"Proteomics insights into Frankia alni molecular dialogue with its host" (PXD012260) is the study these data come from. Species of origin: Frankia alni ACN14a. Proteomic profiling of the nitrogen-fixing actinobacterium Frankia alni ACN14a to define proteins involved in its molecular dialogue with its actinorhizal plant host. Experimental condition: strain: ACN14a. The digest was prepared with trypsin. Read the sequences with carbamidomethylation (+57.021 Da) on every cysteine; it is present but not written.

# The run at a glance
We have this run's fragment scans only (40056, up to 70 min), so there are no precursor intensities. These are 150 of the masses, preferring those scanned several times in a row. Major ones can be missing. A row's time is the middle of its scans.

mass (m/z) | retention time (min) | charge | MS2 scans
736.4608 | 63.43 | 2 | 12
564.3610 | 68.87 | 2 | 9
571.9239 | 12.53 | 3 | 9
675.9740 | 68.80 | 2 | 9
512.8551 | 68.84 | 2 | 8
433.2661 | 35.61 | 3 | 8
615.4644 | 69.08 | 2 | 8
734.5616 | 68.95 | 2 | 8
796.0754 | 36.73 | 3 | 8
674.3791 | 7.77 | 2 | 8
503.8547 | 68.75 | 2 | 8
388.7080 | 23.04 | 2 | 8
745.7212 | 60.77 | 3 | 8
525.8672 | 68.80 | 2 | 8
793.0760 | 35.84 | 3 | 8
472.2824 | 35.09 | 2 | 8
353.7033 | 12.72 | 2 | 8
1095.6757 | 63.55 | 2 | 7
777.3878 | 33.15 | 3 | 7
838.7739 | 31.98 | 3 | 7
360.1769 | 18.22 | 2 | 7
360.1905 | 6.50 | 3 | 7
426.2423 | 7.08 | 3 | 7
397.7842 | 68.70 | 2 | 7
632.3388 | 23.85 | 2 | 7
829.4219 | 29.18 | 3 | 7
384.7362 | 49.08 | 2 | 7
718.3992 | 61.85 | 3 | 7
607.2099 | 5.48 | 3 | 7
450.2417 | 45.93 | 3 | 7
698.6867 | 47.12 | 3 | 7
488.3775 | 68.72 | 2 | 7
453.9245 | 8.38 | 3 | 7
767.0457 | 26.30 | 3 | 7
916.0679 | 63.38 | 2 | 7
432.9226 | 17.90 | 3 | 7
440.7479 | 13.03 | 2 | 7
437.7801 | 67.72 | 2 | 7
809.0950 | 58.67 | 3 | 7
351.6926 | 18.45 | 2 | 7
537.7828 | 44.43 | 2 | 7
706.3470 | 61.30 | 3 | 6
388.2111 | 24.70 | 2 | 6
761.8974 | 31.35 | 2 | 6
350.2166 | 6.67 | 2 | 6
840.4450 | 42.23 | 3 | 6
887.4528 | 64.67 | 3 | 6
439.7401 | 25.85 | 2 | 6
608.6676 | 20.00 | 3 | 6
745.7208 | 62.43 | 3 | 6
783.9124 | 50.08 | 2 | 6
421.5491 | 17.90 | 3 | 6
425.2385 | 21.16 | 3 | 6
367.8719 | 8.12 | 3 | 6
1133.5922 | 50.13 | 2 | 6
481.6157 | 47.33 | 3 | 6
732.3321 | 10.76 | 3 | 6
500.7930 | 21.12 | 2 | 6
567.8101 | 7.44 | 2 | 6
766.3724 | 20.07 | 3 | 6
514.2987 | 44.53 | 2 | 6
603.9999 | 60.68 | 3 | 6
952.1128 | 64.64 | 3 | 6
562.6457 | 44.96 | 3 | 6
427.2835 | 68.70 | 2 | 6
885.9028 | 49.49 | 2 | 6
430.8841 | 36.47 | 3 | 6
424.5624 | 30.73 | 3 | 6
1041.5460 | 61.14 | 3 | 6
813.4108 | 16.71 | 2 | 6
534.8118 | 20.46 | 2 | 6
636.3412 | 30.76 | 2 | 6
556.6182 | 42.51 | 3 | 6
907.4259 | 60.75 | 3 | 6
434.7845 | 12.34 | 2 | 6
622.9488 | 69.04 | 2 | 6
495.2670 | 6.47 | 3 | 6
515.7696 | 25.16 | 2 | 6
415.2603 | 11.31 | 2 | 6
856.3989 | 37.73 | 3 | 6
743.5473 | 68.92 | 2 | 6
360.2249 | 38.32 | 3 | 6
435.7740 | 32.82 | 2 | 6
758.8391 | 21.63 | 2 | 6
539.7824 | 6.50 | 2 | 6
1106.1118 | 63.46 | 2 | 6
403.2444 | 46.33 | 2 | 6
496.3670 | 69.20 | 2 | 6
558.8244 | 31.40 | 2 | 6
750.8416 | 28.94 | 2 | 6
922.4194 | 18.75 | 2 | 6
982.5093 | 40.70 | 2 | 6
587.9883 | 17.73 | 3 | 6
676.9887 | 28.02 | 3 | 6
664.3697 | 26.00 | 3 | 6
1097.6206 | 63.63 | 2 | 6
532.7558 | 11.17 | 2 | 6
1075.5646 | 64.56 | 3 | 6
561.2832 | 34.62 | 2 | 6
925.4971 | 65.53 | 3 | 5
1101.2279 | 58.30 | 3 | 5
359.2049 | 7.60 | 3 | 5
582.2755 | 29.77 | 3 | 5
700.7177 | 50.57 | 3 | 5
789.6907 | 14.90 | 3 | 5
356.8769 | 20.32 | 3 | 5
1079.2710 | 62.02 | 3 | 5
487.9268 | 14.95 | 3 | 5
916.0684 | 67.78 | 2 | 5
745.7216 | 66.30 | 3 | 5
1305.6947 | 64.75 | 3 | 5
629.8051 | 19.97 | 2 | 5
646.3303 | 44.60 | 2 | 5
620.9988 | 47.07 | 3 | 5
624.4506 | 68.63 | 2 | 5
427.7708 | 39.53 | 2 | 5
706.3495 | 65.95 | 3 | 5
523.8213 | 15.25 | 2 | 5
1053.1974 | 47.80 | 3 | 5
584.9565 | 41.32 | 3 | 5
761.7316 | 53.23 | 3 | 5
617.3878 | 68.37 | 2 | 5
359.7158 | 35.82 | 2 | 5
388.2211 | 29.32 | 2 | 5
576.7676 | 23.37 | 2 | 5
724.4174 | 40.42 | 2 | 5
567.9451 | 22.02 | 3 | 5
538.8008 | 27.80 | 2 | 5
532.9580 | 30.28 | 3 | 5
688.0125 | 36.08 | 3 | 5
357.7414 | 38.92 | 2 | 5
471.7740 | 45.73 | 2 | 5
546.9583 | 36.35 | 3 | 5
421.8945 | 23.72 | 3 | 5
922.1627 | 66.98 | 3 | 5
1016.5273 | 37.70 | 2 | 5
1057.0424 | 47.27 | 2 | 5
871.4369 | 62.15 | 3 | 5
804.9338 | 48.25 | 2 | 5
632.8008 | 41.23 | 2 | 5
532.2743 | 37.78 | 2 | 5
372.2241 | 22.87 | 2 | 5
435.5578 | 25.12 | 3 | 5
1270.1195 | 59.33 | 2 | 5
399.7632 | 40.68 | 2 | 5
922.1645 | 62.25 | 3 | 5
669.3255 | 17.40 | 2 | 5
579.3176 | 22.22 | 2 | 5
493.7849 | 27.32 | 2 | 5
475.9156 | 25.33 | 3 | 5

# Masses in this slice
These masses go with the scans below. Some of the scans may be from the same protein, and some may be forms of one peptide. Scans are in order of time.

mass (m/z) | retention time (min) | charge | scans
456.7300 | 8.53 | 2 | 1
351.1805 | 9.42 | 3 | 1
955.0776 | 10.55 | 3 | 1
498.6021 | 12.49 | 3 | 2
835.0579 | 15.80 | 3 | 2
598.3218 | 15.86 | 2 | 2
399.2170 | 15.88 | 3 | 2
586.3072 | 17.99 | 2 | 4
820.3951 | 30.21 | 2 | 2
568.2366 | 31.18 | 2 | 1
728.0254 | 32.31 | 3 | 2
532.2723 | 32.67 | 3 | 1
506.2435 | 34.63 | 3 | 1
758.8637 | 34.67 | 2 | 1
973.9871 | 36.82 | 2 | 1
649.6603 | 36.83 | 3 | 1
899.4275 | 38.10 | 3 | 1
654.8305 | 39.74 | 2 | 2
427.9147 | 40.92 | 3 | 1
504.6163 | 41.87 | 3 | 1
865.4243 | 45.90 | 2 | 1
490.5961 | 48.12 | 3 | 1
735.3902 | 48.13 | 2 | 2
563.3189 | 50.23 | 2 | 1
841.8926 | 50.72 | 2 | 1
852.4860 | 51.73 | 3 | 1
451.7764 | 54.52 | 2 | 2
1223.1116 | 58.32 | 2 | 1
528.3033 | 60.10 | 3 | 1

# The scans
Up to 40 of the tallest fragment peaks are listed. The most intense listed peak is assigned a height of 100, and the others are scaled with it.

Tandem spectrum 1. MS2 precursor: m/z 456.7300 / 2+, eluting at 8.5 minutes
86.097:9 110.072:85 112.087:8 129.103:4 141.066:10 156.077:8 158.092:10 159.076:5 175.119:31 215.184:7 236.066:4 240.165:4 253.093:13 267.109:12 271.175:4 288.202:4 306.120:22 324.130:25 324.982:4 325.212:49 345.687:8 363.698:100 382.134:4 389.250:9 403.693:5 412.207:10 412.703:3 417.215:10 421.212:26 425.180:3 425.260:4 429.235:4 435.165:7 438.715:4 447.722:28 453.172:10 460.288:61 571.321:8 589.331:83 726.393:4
Marked peaks: {"imm(L/I)": 86.097, "imm(H)": 110.072, "imm(R-NH3)": 112.087, "y1-NH3": 158.092, "a2": 159.076, "y1": 175.119, "DH internal": 253.093, "HE internal": 267.109, "y2-NH3": 271.175, "y2": 288.202, "b3-H2O": 306.120, "b3": 324.130, "y6^2": 363.698, "DHE internal": 382.134, "y3": 389.250, "y7-H2O^2": 412.207, "y7-NH3^2": 412.703, "y7^2": 421.212, "a4": 425.180, "b4-H2O": 435.165, "precursor-H2O^2": 447.722, "b4": 453.172, "y4": 460.288, "y5-H2O": 571.321, "y5": 589.331, "y6": 726.393}
Sequence: ADHEATLR (very high)
Protein: Alpha-1,4-glucosidase (aglA, Q0RPN5)

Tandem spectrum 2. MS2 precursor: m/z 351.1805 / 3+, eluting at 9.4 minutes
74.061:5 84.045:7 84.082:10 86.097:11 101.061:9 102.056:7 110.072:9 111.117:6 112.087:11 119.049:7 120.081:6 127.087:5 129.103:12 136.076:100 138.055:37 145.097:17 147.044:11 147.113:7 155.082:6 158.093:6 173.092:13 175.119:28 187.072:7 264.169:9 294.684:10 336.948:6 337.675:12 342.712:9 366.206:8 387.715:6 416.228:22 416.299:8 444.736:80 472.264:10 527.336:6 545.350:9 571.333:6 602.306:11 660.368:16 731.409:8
Marked peaks: {"imm(T)": 74.061, "imm(E-H2O)": 84.045, "imm(E)": 102.056, "imm(R-NH3)": 112.087, "imm(Y)": 136.076, "y1-NH3": 158.093, "y1": 175.119, "GE internal": 187.072, "y5^2": 294.684, "y7^2": 387.715, "y8^2": 416.228, "y9^2": 444.736, "y4-NH3": 472.264, "y5-NH3": 571.333}
Sequence: YGGGEVGTRR (very high)
Protein: Alpha-1,4-glucosidase (aglA, Q0RPN5)

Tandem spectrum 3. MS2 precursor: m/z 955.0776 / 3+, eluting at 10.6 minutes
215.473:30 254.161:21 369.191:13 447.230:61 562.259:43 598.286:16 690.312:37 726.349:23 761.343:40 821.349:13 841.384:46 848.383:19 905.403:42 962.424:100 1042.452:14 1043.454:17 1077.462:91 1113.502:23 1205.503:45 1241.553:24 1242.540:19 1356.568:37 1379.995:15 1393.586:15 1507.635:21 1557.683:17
Marked peaks: {"b2": 254.161, "b3": 369.191, "y5": 447.230, "y6": 562.259, "b6": 598.286, "y7": 690.312, "b7": 726.349, "y8": 761.343, "b18-NH3^2": 821.349, "b8": 841.384, "y9": 848.383, "y10": 905.403, "y11": 962.424, "b11": 1042.452, "b11+i": 1043.454, "y12": 1077.462, "b12": 1113.502, "y13": 1205.503, "b13": 1241.553, "b14": 1356.568, "y15": 1393.586, "y17": 1507.635, "b17": 1557.683}
Sequence: RPDASAQDGGSAQDGGSTQDGGSAQDGGSAR (very high)
Protein: protein-serine/threonine phosphatase (FRAAL3904, Q0RIW8)

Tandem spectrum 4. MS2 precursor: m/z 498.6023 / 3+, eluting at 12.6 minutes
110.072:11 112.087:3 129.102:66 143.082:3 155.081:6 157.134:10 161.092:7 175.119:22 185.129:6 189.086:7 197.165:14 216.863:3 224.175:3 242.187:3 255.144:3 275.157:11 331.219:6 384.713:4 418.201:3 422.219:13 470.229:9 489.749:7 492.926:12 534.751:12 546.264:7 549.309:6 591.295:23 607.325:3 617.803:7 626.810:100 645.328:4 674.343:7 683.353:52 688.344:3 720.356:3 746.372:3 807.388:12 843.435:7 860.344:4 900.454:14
Marked peaks: -
Sequence: no confident match

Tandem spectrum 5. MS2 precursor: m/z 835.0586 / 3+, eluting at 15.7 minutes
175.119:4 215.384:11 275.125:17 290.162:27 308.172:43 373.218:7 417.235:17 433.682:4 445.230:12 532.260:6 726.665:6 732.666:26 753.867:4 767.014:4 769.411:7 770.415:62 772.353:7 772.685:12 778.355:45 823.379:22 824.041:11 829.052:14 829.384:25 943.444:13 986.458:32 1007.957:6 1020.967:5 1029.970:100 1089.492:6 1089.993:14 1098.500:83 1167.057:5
Marked peaks: {"y1": 175.119, "HH internal": 275.125, "b3-H2O": 290.162, "b3": 308.172, "y3": 373.218, "a4": 417.235, "b4": 445.230, "b5": 532.260, "y21^3": 732.666, "y22^3": 778.355, "precursor-H2O^3": 829.052, "precursor-NH3^3": 829.384, "y19^2": 986.458, "y20-H2O^2": 1020.967, "y20^2": 1029.970, "y21-H2O^2": 1089.492, "y21-NH3^2": 1089.993, "y21^2": 1098.500}
Sequence: GIHHSSTDYSTIGSSSGNRGETPR (low)
Protein: Alpha-1,4-glucosidase (aglA, Q0RPN5), if the peptide is right

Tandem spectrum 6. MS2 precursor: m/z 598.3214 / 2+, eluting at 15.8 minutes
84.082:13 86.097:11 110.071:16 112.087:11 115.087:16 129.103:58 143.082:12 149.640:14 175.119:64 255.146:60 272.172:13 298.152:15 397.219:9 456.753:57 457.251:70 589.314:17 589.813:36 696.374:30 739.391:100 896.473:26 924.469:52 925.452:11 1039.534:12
Marked peaks: {"imm(R-NH3)": 112.087, "a2": 115.087, "b2": 143.082, "y1": 175.119, "y2-NH3": 255.146, "y2": 272.172, "b9^2": 397.219, "b5": 457.251, "precursor-H2O^2": 589.314, "precursor-NH3^2": 589.813, "b8": 696.374, "y7": 739.391, "a10": 896.473, "b10": 924.469}
Sequence: AATGRPAAPMPR (very high)
Protein: Esterase (FRAAL3585, Q0RJT2)

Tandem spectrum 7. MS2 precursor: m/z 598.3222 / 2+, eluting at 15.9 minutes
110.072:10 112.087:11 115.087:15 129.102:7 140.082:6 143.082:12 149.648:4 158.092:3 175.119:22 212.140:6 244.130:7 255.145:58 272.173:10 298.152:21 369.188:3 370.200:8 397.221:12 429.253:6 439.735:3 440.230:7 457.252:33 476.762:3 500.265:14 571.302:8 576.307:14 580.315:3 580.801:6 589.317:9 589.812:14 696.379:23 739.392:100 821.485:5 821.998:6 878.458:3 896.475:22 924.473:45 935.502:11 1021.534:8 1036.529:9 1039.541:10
Same precursor as scan 6 and at about the same time. Recurring here: scan 6's b2, b5, b8, b9^2, b10, y1, y2 and y7.
Marked peaks: {"imm(R-NH3)": 112.087, "a2": 115.087, "b2": 143.082, "y1-NH3": 158.092, "y1": 175.119, "b3": 244.130, "y2-NH3": 255.145, "y2": 272.173, "y7^2": 370.200, "b9^2": 397.221, "y8-NH3^2": 439.735, "b5-NH3": 440.230, "b5": 457.252, "y9^2": 476.762, "y4": 500.265, "y5": 571.302, "precursor-H2O^2": 589.317, "precursor-NH3^2": 589.812, "b8": 696.379, "y7": 739.392, "y8-NH3": 878.458, "a10": 896.475, "b10": 924.473, "y9-NH3": 935.502, "b11": 1021.534, "y10-NH3": 1036.529}
Sequence: AATGRPAAPMPR (very high)
Protein: Esterase (FRAAL3585, Q0RJT2)

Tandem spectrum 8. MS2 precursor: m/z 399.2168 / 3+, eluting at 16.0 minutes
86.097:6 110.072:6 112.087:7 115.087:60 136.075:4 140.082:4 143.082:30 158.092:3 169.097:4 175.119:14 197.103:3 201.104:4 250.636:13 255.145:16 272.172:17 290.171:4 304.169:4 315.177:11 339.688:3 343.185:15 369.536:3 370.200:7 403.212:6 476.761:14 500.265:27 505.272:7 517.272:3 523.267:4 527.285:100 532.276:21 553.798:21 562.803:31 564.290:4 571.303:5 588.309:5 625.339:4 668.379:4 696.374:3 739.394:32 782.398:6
The same neutral mass as scan 6, in a different charge state and at about the same time. Recurring here: that scan's b2, b8, y1, y2 and y7.
Marked peaks: {"imm(R-NH3)": 112.087, "a2": 115.087, "b2": 143.082, "y1-NH3": 158.092, "PA internal": 169.097, "y1": 175.119, "y4^2": 250.636, "y2-NH3": 255.145, "y2": 272.172, "b7-H2O^2": 304.169, "TGR internal": 315.177, "b8-H2O^2": 339.688, "y7^2": 370.200, "y3": 403.212, "y9^2": 476.761, "y4": 500.265, "y10^2": 527.285, "y11-H2O^2": 553.798, "y11^2": 562.803, "y5": 571.303, "b7": 625.339, "a8": 668.379, "b8": 696.374, "y7": 739.394}
Sequence: AATGRPAAPMPR (very high)
Protein: Esterase (FRAAL3585, Q0RJT2)

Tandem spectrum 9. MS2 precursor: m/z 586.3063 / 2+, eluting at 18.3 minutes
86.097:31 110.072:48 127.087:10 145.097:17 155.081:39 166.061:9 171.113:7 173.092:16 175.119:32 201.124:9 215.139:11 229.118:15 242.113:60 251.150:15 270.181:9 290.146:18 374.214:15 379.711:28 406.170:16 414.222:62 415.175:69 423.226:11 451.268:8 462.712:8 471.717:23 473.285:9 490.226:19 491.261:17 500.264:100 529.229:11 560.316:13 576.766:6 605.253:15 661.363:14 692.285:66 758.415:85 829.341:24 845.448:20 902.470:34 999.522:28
Marked peaks: {"a2": 145.097, "b2-H2O": 155.081, "b2": 173.092, "y1": 175.119, "PGS internal": 242.113, "y4": 374.214, "y8^2": 379.711, "y9-H2O^2": 414.222, "y9^2": 423.226, "y5": 473.285, "y11-H2O^2": 491.261, "y11^2": 500.264, "y6": 560.316, "y7": 661.363, "y8": 758.415, "y9": 845.448, "y10": 902.470, "y11": 999.522}
Sequence: ATPGSPTSVGAAR (very high)
Protein: Alpha-1,4-glucosidase (aglA, Q0RPN5)
Apparently also in the isolation window: IDIHSDAEDR (2+, m/z 585.77): b2 229.118, y2 290.146, y4 490.226, y5 605.253, y6 692.285, y7 829.341

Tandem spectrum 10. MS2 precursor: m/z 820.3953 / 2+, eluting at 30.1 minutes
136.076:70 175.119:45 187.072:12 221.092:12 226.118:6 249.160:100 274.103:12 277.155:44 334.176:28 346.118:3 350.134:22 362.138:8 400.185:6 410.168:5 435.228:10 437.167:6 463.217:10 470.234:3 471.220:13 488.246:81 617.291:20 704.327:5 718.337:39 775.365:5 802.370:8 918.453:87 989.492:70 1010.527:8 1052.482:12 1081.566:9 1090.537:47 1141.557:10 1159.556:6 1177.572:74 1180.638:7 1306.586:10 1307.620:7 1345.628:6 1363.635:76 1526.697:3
Marked peaks: {"imm(Y)": 136.076, "y1": 175.119, "GE internal": 187.072, "YG internal": 221.092, "a2": 249.160, "GES internal": 274.103, "b2": 277.155, "b3": 334.176, "YGE internal": 350.134, "YGES internal": 437.167, "b4": 463.217, "y4-H2O": 470.234, "y4-NH3": 471.220, "y4": 488.246, "y5": 617.291, "b7-H2O": 704.327, "y6": 718.337, "y8": 918.453, "y9": 989.492, "y10": 1090.537, "y11-H2O": 1159.556, "y11": 1177.572, "y13-H2O": 1345.628, "y13": 1363.635, "y14": 1526.697}
Sequence: LYGESTAVTTEPTDR (very high)
Protein: Esterase (FRAAL3585, Q0RJT2)

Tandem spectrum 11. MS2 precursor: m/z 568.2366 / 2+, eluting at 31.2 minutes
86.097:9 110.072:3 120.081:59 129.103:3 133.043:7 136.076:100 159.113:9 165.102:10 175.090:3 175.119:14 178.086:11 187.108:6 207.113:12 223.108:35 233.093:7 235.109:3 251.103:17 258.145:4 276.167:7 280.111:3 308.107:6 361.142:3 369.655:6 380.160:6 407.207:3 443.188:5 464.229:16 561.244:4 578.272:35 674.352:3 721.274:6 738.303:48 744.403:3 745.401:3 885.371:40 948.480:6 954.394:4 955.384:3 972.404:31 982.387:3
Marked peaks: {"imm(F)": 120.081, "imm(C(cam))": 133.043, "imm(Y)": 136.076, "y1": 175.119, "SF-CO internal": 207.113, "a2": 223.108, "b2-H2O": 233.093, "SF internal": 235.109, "b2": 251.103, "y2": 276.167, "FC-CO internal": 280.111, "FC internal": 308.107, "y6-NH3^2": 361.142, "y6^2": 369.655, "b3-H2O": 380.160, "y3": 407.207, "y7^2": 443.188, "y4": 464.229, "y5-NH3": 561.244, "y5": 578.272, "y6-NH3": 721.274, "y6": 738.303, "y7": 885.371, "y8-H2O": 954.394, "y8-NH3": 955.384, "y8": 972.404}
Sequence: YSFCNGMTR (very high)
Protein: Esterase (FRAAL3585, Q0RJT2)

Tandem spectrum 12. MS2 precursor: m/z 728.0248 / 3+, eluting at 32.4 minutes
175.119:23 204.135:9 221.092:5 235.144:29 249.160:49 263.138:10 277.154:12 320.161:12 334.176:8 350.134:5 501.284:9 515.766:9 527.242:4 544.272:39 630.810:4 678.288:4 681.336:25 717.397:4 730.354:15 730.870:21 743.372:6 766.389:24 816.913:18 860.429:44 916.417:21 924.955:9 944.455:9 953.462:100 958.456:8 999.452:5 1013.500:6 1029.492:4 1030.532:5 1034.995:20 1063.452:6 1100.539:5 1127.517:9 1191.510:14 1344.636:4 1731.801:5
Compared with scan 10, this peptide measures about 542.28 Da heavier. Shared peaks include that scan's b2, b3 and y1. Moved by the same mass: scan 10's y4 to 1030.532 (y9 here).
Marked peaks: {"y1": 175.119, "YG internal": 221.092, "a2": 249.160, "b2": 277.154, "b3": 334.176, "YGE internal": 350.134, "y9^2": 515.766, "y5-NH3": 544.272, "y11^2": 630.810, "y12^2": 681.336, "y6": 717.397, "y13^2": 730.870, "y14^2": 766.389, "y15^2": 816.913, "y16^2": 860.429, "y17^2": 924.955, "y18-H2O^2": 944.455, "y18^2": 953.462, "y9-NH3": 1013.500, "y9": 1030.532, "y19^2": 1034.995, "y12-NH3": 1344.636}
Sequence: LYGESTAVTTEPTDRTGLDR (very high)
Protein: Esterase (FRAAL3585, Q0RJT2)

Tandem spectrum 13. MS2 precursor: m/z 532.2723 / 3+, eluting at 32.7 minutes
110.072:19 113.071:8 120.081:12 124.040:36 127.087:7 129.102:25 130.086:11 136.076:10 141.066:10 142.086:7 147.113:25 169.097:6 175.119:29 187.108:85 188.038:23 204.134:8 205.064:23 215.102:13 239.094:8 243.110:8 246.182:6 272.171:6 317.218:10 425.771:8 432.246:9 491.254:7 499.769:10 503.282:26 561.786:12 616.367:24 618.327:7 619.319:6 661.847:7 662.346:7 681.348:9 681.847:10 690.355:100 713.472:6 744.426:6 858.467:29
Marked peaks: {"imm(Y)": 136.076, "y1": 175.119, "a2": 187.108, "b2": 215.102, "y9^2": 561.786, "y10^2": 618.327, "y11^2": 661.847, "y11^2+i": 662.346, "y12-H2O^2": 681.348, "y12-NH3^2": 681.847, "y12^2": 690.355}
Sequence: DVGSLNGTYLNRER selected as M+1 (high)
Protein: FHA domain-containing protein (FRAAL2271, Q0RNG8)

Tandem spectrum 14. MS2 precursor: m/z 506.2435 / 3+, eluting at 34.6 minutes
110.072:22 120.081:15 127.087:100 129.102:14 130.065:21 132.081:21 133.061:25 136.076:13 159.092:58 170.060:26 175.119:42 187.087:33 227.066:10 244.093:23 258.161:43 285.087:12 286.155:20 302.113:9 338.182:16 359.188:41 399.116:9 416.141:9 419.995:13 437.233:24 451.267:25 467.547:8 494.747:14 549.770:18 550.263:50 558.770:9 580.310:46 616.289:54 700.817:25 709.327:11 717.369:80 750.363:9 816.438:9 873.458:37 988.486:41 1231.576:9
Marked peaks: {"imm(H)": 110.072, "imm(Y)": 136.076, "imm(W)": 159.092, "y1": 175.119, "DQ internal": 244.093, "a2": 258.161, "b2": 286.155, "WD internal": 302.113, "y2": 338.182, "y5^2": 359.188, "DQDG internal": 416.141, "y7^2": 437.233, "y3": 451.267, "y8^2": 494.747, "y9-H2O^2": 549.770, "y9-NH3^2": 550.263, "y9^2": 558.770, "y4": 580.310, "y10^2": 616.289, "y11-NH3^2": 700.817, "y11^2": 709.327, "y5": 717.369, "y6": 816.438, "y7": 873.458, "y8": 988.486, "y10": 1231.576}
Sequence: VWDQDGVHEIYR (very high)
Protein: Alpha-1,4-glucosidase (aglA, Q0RPN5)

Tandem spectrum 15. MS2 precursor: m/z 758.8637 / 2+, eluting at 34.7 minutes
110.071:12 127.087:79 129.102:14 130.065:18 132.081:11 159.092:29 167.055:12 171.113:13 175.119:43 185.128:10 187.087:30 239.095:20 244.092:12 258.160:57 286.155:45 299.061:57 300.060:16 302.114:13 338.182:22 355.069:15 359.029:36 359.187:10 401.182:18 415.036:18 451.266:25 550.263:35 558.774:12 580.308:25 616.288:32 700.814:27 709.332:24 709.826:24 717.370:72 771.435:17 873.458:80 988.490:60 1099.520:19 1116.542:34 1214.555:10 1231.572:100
Same neutral mass as scan 14, at another charge and at about the same time. Recurring here: scan 14's y4, y5, y7, y8, y9^2, y10, y10^2 and y11^2.
Marked peaks: {"imm(H)": 110.071, "imm(W)": 159.092, "y1": 175.119, "DQ internal": 244.092, "a2": 258.160, "b2": 286.155, "WD internal": 302.114, "y2": 338.182, "b3": 401.182, "y3": 451.266, "y9-NH3^2": 550.263, "y9^2": 558.774, "y4": 580.308, "y10^2": 616.288, "y11-NH3^2": 700.814, "y11^2": 709.332, "y5": 717.370, "y7": 873.458, "y8": 988.490, "y9-NH3": 1099.520, "y9": 1116.542, "y10-NH3": 1214.555, "y10": 1231.572}
Sequence: VWDQDGVHEIYR (very high)
Protein: Alpha-1,4-glucosidase (aglA, Q0RPN5)

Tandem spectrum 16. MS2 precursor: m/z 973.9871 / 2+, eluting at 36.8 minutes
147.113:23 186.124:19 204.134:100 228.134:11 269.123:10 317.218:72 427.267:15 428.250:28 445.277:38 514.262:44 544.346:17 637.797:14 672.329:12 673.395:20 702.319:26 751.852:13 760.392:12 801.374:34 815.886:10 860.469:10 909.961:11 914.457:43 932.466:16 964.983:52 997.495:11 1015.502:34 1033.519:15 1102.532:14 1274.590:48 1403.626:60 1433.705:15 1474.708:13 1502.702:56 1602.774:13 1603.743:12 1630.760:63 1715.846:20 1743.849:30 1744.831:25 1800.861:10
Marked peaks: {"y1": 147.113, "y2-H2O": 186.124, "y2": 204.134, "VQ internal": 228.134, "b2-NH3": 269.123, "y3": 317.218, "y4-H2O": 427.267, "y4-NH3": 428.250, "y4": 445.277, "b4": 514.262, "y5": 544.346, "b12^2": 637.797, "b6": 672.329, "y6": 673.395, "b13^2": 702.319, "b14^2": 751.852, "b7": 801.374, "b15^2": 815.886, "b8": 914.457, "y9": 932.466, "precursor-H2O^2": 964.983, "b9-H2O": 997.495, "b9": 1015.502, "y10": 1033.519, "b10": 1102.532, "b12": 1274.590, "b13": 1403.626, "y14": 1433.705, "a14": 1474.708, "b14": 1502.702, "b15": 1630.760, "a16": 1715.846, "b16": 1743.849, "b17": 1800.861}
Sequence: ERIDSAELTSGDEVQIGK (very high)
Protein: FHA domain-containing protein (FRAAL2271, Q0RNG8)

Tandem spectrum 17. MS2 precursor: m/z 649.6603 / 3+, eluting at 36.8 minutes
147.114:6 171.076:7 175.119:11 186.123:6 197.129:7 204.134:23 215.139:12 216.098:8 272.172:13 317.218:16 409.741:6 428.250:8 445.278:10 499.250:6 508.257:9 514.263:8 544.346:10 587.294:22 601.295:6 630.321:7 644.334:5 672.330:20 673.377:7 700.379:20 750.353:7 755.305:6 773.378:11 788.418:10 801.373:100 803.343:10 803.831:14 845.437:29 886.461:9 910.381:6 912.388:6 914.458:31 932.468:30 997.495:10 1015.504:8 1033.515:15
Same neutral mass as scan 16, at another charge and at about the same time. Shared peaks include scan 16's b9, y1, y2, y3, y4, y5, y9 and y10.
Marked peaks: {"y1": 147.114, "y2-H2O": 186.123, "LT-H2O internal": 197.129, "y2": 204.134, "LT internal": 215.139, "y3": 317.218, "y4-NH3": 428.250, "y4": 445.278, "b9-H2O^2": 499.250, "b9^2": 508.257, "b4": 514.263, "y5": 544.346, "b5": 601.295, "a6": 644.334, "b6": 672.330, "a7": 773.378, "y7": 788.418, "b7": 801.373, "y8": 845.437, "a8": 886.461, "b8": 914.458, "y9": 932.468, "b9-H2O": 997.495, "b9": 1015.504, "y10": 1033.515}
Sequence: ERIDSAELTSGDEVQIGK (very high)
Protein: FHA domain-containing protein (FRAAL2271, Q0RNG8)

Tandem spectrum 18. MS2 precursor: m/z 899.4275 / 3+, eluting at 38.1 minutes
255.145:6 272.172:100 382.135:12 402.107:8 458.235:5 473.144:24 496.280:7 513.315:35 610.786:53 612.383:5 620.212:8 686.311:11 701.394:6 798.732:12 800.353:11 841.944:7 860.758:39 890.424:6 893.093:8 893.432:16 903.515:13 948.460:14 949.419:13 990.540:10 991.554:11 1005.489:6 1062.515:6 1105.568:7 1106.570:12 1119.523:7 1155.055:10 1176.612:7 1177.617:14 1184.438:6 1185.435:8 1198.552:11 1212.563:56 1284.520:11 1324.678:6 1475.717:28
Marked peaks: {"y2-NH3": 255.145, "y2": 272.172, "y4": 458.235, "y11^2": 610.786, "b6": 686.311, "y22^3": 798.732, "b7": 800.353, "y24^3": 860.758, "precursor-H2O^3": 893.093, "precursor-H2O^3+i": 893.432, "y18^2": 948.460, "y19^2": 1005.489, "b21^2": 1119.523, "b23^2": 1212.563, "b14": 1475.717}
Sequence: DGELRDNPPGPVIDGSGFREEGEPR selected as M+1 (low)
Protein: Alpha-1,4-glucosidase (aglA, Q0RPN5), if the peptide is right

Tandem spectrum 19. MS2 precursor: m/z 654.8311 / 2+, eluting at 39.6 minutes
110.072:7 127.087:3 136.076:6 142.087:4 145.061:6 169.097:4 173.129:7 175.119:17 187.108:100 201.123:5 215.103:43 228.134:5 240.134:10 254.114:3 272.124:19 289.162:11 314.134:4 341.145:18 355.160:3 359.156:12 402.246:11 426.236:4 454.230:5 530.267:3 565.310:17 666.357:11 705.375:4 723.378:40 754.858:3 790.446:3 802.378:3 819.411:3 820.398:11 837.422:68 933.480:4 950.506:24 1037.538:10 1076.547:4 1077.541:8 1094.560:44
Marked peaks: {"imm(Y)": 136.076, "GS internal": 145.061, "SL-CO internal": 173.129, "y1": 175.119, "a2": 187.108, "SL internal": 201.123, "b2": 215.103, "LN internal": 228.134, "b3-H2O": 254.114, "b3": 272.124, "y2": 289.162, "b4-H2O": 341.145, "b4": 359.156, "y3": 402.246, "b5-H2O": 454.230, "y4": 565.310, "y5": 666.357, "y6-H2O": 705.375, "y6": 723.378, "y7-H2O": 819.411, "y7-NH3": 820.398, "y7": 837.422, "y8-NH3": 933.480, "y8": 950.506, "y9": 1037.538, "y10-H2O": 1076.547, "y10-NH3": 1077.541, "y10": 1094.560}
Sequence: DVGSLNGTYLNR (very high)
Protein: FHA domain-containing protein (FRAAL2271, Q0RNG8)

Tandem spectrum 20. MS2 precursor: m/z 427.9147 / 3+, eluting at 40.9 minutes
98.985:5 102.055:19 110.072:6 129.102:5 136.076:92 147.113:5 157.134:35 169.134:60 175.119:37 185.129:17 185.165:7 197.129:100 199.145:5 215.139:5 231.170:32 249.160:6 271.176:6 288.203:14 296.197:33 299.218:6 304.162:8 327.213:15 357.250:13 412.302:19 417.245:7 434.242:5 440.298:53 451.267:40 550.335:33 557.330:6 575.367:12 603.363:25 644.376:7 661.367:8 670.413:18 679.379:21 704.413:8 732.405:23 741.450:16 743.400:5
Marked peaks: {"imm(E)": 102.055, "imm(Y)": 136.076, "y1": 175.119, "y2-NH3": 271.176, "y2": 288.203, "a3": 299.218, "b3": 327.213, "a4": 412.302, "y3-NH3": 434.242, "b4": 440.298, "y3": 451.267, "y4": 550.335, "a5": 575.367, "b5": 603.363, "y5-H2O": 661.367, "y5": 679.379, "a6": 704.413, "b6": 732.405}
Sequence: RAVLYEVYLR (very high)
Protein: Alpha-1,4-glucosidase (aglA, Q0RPN5)

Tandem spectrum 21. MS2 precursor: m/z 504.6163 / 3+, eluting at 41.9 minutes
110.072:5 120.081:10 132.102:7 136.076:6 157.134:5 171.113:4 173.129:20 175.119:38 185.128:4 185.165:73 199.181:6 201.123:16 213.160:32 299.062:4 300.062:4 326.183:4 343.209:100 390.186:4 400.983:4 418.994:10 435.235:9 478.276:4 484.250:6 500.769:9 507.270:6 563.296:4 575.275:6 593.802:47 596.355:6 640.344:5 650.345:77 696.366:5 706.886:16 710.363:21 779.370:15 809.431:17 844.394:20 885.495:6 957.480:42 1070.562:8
Marked peaks: {"IG internal": 171.113, "y1": 175.119, "a2": 185.165, "b2": 213.160, "y3-NH3": 326.183, "y3": 343.209, "y8^2": 500.769, "y10^2": 593.802, "y11^2": 650.345, "y12^2": 706.886}
Sequence: VLIGETWVRDPAR (very high)
Protein: Alpha-1,4-glucosidase (aglA, Q0RPN5)
Apparently also in the isolation window: SLVFQPYR (2+, m/z 505.28): b2 201.123, y3 435.235, y4 563.296, y5 710.363, y6 809.431

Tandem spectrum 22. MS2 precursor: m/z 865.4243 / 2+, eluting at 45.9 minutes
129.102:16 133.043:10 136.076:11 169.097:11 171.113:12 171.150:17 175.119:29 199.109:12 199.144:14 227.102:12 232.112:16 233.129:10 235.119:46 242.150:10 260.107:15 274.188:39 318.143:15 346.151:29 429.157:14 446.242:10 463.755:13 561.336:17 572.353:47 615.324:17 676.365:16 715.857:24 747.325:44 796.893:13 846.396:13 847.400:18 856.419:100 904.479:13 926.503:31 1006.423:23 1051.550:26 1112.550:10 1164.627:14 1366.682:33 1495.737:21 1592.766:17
Marked peaks: {"y1": 175.119, "PE-CO internal": 199.109, "PE internal": 227.102, "b2": 235.119, "b3-H2O": 346.151, "y5": 561.336, "y6": 676.365, "y14^2": 796.893, "precursor-H2O^2": 856.419, "y8": 904.479, "y9": 1051.550, "y10": 1164.627, "y12": 1366.682, "y13": 1495.737, "y14": 1592.766}
Sequence: HPESDIFLDDVTVSR (very high)
Protein: FHA domain-containing protein (FRAAL2271, Q0RNG8)

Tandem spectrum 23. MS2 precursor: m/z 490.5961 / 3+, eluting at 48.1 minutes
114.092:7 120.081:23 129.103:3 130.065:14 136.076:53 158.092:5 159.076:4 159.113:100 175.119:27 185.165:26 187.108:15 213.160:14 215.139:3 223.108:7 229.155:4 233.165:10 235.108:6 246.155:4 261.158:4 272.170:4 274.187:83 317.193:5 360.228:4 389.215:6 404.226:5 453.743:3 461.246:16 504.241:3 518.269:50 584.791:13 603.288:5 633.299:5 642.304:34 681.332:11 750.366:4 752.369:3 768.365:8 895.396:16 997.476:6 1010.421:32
Marked peaks: {"imm(F)": 120.081, "imm(Y)": 136.076, "y1-NH3": 158.092, "TG internal": 159.076, "y1": 175.119, "a2": 185.165, "b2": 213.160, "LT internal": 215.139, "FL-CO internal": 233.165, "y2": 246.155, "FL internal": 261.158, "y3": 317.193, "b3": 360.228, "y4": 404.226, "y5": 461.246, "y6": 518.269, "y7": 681.332, "y8": 768.365, "y11": 997.476}
Sequence: LVFLTGASYGGSAAR (very high)
Protein: FHA domain-containing protein (FRAAL2271, Q0RNG8)

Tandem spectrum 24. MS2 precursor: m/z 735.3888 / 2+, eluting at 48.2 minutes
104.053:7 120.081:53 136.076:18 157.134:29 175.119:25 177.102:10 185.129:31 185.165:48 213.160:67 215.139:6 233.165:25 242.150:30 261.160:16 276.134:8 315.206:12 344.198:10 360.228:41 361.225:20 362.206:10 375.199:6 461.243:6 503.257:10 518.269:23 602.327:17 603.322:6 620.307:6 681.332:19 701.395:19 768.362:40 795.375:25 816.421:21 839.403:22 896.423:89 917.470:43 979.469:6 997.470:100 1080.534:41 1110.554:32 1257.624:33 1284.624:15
The same neutral mass as scan 23, at another charge and at about the same time. Recurring here: scan 23's b2, b3, y1, y5, y6, y7, y8 and y11.
Marked peaks: {"imm(F)": 120.081, "imm(Y)": 136.076, "y1": 175.119, "a2": 185.165, "b2": 213.160, "LT internal": 215.139, "FL-CO internal": 233.165, "FL internal": 261.160, "FLT-H2O internal": 344.198, "b3": 360.228, "FLT internal": 362.206, "y5": 461.243, "y6": 518.269, "y13-H2O^2": 620.307, "y7": 681.332, "y8": 768.362, "y9": 839.403, "y10": 896.423, "y11-H2O": 979.469, "y11": 997.470, "y12": 1110.554, "y13": 1257.624}
Sequence: LVFLTGASYGGSAAR (very high)
Protein: FHA domain-containing protein (FRAAL2271, Q0RNG8)

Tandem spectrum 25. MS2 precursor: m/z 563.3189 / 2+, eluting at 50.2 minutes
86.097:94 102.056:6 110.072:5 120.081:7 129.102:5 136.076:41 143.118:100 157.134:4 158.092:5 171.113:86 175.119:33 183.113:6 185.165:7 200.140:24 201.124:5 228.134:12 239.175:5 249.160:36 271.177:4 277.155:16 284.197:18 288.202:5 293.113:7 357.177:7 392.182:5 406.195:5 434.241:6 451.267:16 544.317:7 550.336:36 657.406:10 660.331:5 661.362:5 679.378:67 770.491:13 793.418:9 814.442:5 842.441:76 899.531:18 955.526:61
Compared with scan 20, the neutral mass is about 156.10 Da lighter. Shared peaks include scan 20's y1, y2, y3, y4 and y5. Moved by the same mass: that scan's b3 to 171.113 (b2 here), b4 to 284.197 (b3 here).
Marked peaks: {"imm(L/I)": 86.097, "imm(E)": 102.056, "imm(Y)": 136.076, "a2": 143.118, "y1-NH3": 158.092, "b2": 171.113, "y1": 175.119, "LY-CO internal": 249.160, "y2-NH3": 271.177, "LY internal": 277.155, "b3": 284.197, "y2": 288.202, "YE internal": 293.113, "YEV internal": 392.182, "LYE internal": 406.195, "y3-NH3": 434.241, "y3": 451.267, "y4": 550.336, "y5-H2O": 661.362, "y5": 679.378, "y6": 842.441, "y7": 955.526}
Sequence: AVLYEVYLR (very high)
Protein: Alpha-1,4-glucosidase (aglA, Q0RPN5)

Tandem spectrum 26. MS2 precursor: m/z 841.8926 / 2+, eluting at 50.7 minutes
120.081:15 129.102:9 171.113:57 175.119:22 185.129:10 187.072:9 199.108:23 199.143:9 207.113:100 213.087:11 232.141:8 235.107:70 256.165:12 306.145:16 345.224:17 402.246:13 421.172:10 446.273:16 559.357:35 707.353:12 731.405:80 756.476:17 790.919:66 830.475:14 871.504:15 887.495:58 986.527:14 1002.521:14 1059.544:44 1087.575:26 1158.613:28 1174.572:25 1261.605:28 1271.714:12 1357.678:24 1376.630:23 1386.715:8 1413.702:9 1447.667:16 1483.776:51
Marked peaks: {"imm(F)": 120.081, "GL internal": 171.113, "y1": 175.119, "AD internal": 187.072, "a2": 207.113, "b2": 235.107, "b3": 306.145, "y3": 345.224, "b4": 421.172, "y4": 446.273, "y5": 559.357, "y7": 731.405, "y8": 830.475, "y9": 887.495, "y10": 1002.521, "y11": 1059.544, "y12": 1174.572, "y13": 1261.605, "y14": 1376.630, "y15": 1447.667}
Sequence: SFADSDGDGVGDLTGLR selected as M+1 (very high)
Protein: Alpha-1,4-glucosidase (aglA, Q0RPN5)

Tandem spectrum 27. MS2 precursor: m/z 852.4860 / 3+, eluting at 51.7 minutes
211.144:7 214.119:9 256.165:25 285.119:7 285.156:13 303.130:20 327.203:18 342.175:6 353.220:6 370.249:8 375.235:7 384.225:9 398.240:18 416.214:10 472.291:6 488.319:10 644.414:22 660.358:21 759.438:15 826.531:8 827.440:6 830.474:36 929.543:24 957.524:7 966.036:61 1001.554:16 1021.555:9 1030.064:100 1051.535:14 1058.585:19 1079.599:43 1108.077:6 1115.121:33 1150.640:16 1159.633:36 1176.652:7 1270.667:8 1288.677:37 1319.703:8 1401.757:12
Marked peaks: {"b3": 256.165, "b4": 327.203, "a5": 370.249, "y3": 375.235, "b5": 398.240, "y4": 472.291, "y7": 826.531, "y17-NH3^2": 957.524, "y17^2": 966.036, "y18^2": 1001.554, "y19-NH3^2": 1021.555, "y19^2": 1030.064, "y20^2": 1079.599, "y21^2": 1115.121, "y22^2": 1150.640}
Sequence: AALAAVGAPATWVLANHDVVRPVTR (high)
Protein: Alpha-1,4-glucosidase (aglA, Q0RPN5)

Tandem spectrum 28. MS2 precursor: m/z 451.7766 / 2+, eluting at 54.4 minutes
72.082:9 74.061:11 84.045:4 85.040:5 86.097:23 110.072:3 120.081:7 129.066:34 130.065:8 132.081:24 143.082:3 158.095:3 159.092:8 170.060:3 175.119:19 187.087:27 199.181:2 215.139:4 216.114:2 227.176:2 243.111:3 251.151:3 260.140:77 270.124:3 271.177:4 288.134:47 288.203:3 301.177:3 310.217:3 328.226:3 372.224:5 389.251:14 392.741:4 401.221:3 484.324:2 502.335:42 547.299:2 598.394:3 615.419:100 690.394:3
Marked peaks: {"a1": 74.061, "imm(L/I)": 86.097, "y1-NH3": 158.095, "imm(W)": 159.092, "y1": 175.119, "LL-CO internal": 199.181, "LT internal": 215.139, "LL internal": 227.176, "a2": 260.140, "b2-H2O": 270.124, "y2-NH3": 271.177, "b2": 288.134, "y2": 288.203, "LLT internal": 328.226, "y3-NH3": 372.224, "y3": 389.251, "y6-NH3^2": 392.741, "b3": 401.221, "y4-H2O": 484.324, "y4": 502.335, "y5-NH3": 598.394, "y5": 615.419}
Sequence: TWLLTLR (very high)
Protein: Esterase (FRAAL3585, Q0RJT2)

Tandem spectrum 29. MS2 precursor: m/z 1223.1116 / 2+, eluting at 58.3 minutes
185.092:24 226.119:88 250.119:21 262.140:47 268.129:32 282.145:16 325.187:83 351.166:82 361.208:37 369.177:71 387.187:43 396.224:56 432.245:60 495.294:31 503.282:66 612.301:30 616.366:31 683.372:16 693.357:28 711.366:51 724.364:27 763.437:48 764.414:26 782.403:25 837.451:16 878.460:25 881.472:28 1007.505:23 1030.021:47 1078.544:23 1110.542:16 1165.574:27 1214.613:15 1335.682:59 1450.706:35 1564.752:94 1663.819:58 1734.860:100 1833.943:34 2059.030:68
Marked peaks: -
Sequence: none found

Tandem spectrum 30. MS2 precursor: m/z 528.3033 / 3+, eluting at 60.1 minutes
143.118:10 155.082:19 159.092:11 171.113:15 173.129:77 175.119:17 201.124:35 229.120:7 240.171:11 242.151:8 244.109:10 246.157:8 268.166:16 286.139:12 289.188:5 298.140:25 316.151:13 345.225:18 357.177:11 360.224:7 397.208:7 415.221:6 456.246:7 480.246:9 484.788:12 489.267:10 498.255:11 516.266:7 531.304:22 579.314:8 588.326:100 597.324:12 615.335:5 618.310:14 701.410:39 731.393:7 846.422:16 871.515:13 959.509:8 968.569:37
Marked peaks: {"GI-CO internal": 143.118, "PG internal": 155.082, "imm(W)": 159.092, "GI internal": 171.113, "a2": 173.129, "y1": 175.119, "b2": 201.124, "GW internal": 244.109, "y2": 246.157, "PGI internal": 268.166, "VDT-H2O internal": 298.140, "VDT internal": 316.151, "y3": 345.225, "b4-H2O": 397.208, "b4": 415.221, "y9^2": 484.788, "b5-H2O": 498.255, "b5": 516.266, "y4": 531.304, "y5": 588.326, "b6-H2O": 597.324, "b6": 615.335, "y6": 701.410, "y8": 871.515, "y9": 968.569}
Sequence: SIVDTVPGILGWVAR (very high)
Protein: Esterase (FRAAL3585, Q0RJT2)

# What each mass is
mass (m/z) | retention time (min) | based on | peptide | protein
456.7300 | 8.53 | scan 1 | ADHEATLR | aglA
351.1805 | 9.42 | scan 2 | YGGGEVGTRR | aglA
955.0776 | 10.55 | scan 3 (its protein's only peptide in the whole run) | RPDASAQDGGSAQDGGSTQDGGSAQDGGSAR | protein-serine/threonine phosphatase (Q0RIW8) (rests on one peptide)
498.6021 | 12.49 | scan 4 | unknown | -
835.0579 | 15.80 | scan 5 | GIHHSSTDYSTIGSSSGNRGETPR (uncertain) | aglA, if the peptide is right
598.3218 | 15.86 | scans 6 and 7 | AATGRPAAPMPR | Esterase (Q0RJT2)
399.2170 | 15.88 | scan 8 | AATGRPAAPMPR | Esterase (Q0RJT2)
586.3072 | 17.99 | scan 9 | ATPGSPTSVGAAR | aglA
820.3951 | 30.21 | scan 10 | LYGESTAVTTEPTDR | Esterase (Q0RJT2)
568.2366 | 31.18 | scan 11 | YSFCNGMTR | Esterase (Q0RJT2)
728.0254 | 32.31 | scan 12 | LYGESTAVTTEPTDRTGLDR | Esterase (Q0RJT2)
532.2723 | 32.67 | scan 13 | DVGSLNGTYLNRER selected as M+1 | FHA domain-containing protein (Q0RNG8)
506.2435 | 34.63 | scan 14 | VWDQDGVHEIYR | aglA
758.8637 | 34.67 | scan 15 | VWDQDGVHEIYR | aglA
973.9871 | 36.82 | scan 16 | ERIDSAELTSGDEVQIGK | FHA domain-containing protein (Q0RNG8)
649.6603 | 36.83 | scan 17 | ERIDSAELTSGDEVQIGK | FHA domain-containing protein (Q0RNG8)
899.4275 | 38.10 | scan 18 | DGELRDNPPGPVIDGSGFREEGEPR selected as M+1 (uncertain) | aglA, if the peptide is right
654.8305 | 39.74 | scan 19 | DVGSLNGTYLNR | FHA domain-containing protein (Q0RNG8)
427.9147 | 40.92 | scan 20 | RAVLYEVYLR | aglA
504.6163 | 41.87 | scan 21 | VLIGETWVRDPAR | aglA
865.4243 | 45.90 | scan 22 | HPESDIFLDDVTVSR | FHA domain-containing protein (Q0RNG8)
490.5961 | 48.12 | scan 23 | LVFLTGASYGGSAAR | FHA domain-containing protein (Q0RNG8)
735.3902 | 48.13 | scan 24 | LVFLTGASYGGSAAR | FHA domain-containing protein (Q0RNG8)
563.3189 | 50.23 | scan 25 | AVLYEVYLR | aglA
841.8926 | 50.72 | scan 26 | SFADSDGDGVGDLTGLR selected as M+1 | aglA
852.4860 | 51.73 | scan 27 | AALAAVGAPATWVLANHDVVRPVTR | aglA
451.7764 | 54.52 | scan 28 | TWLLTLR | Esterase (Q0RJT2)
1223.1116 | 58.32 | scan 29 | unknown | -
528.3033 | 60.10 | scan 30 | SIVDTVPGILGWVAR | Esterase (Q0RJT2)

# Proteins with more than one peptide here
- Scans 1, 2, 9, 14, 15, 20, 21, 25, 26 and 27: 9 peptides of Alpha-1,4-glucosidase (aglA, Q0RPN5). These scans cover residues 41-67, 215-222, 268-279, 297-309, 346-380 and 536-548 of its 596 residues. Scans 5 and 18 may belong here too.
- Scans 6, 7, 8, 10, 11, 12, 28 and 30: 6 peptides of Esterase (FRAAL3585, Q0RJT2). These scans cover residues 106-120, 123-134, 139-147, 157-176 and 181-187 of its 243 residues.
- Scans 13, 16, 17, 19, 22, 23 and 24: 5 peptides of FHA domain-containing protein (FRAAL2271, Q0RNG8). These scans cover residues 73-87, 105-134 and 137-151 of its 151 residues.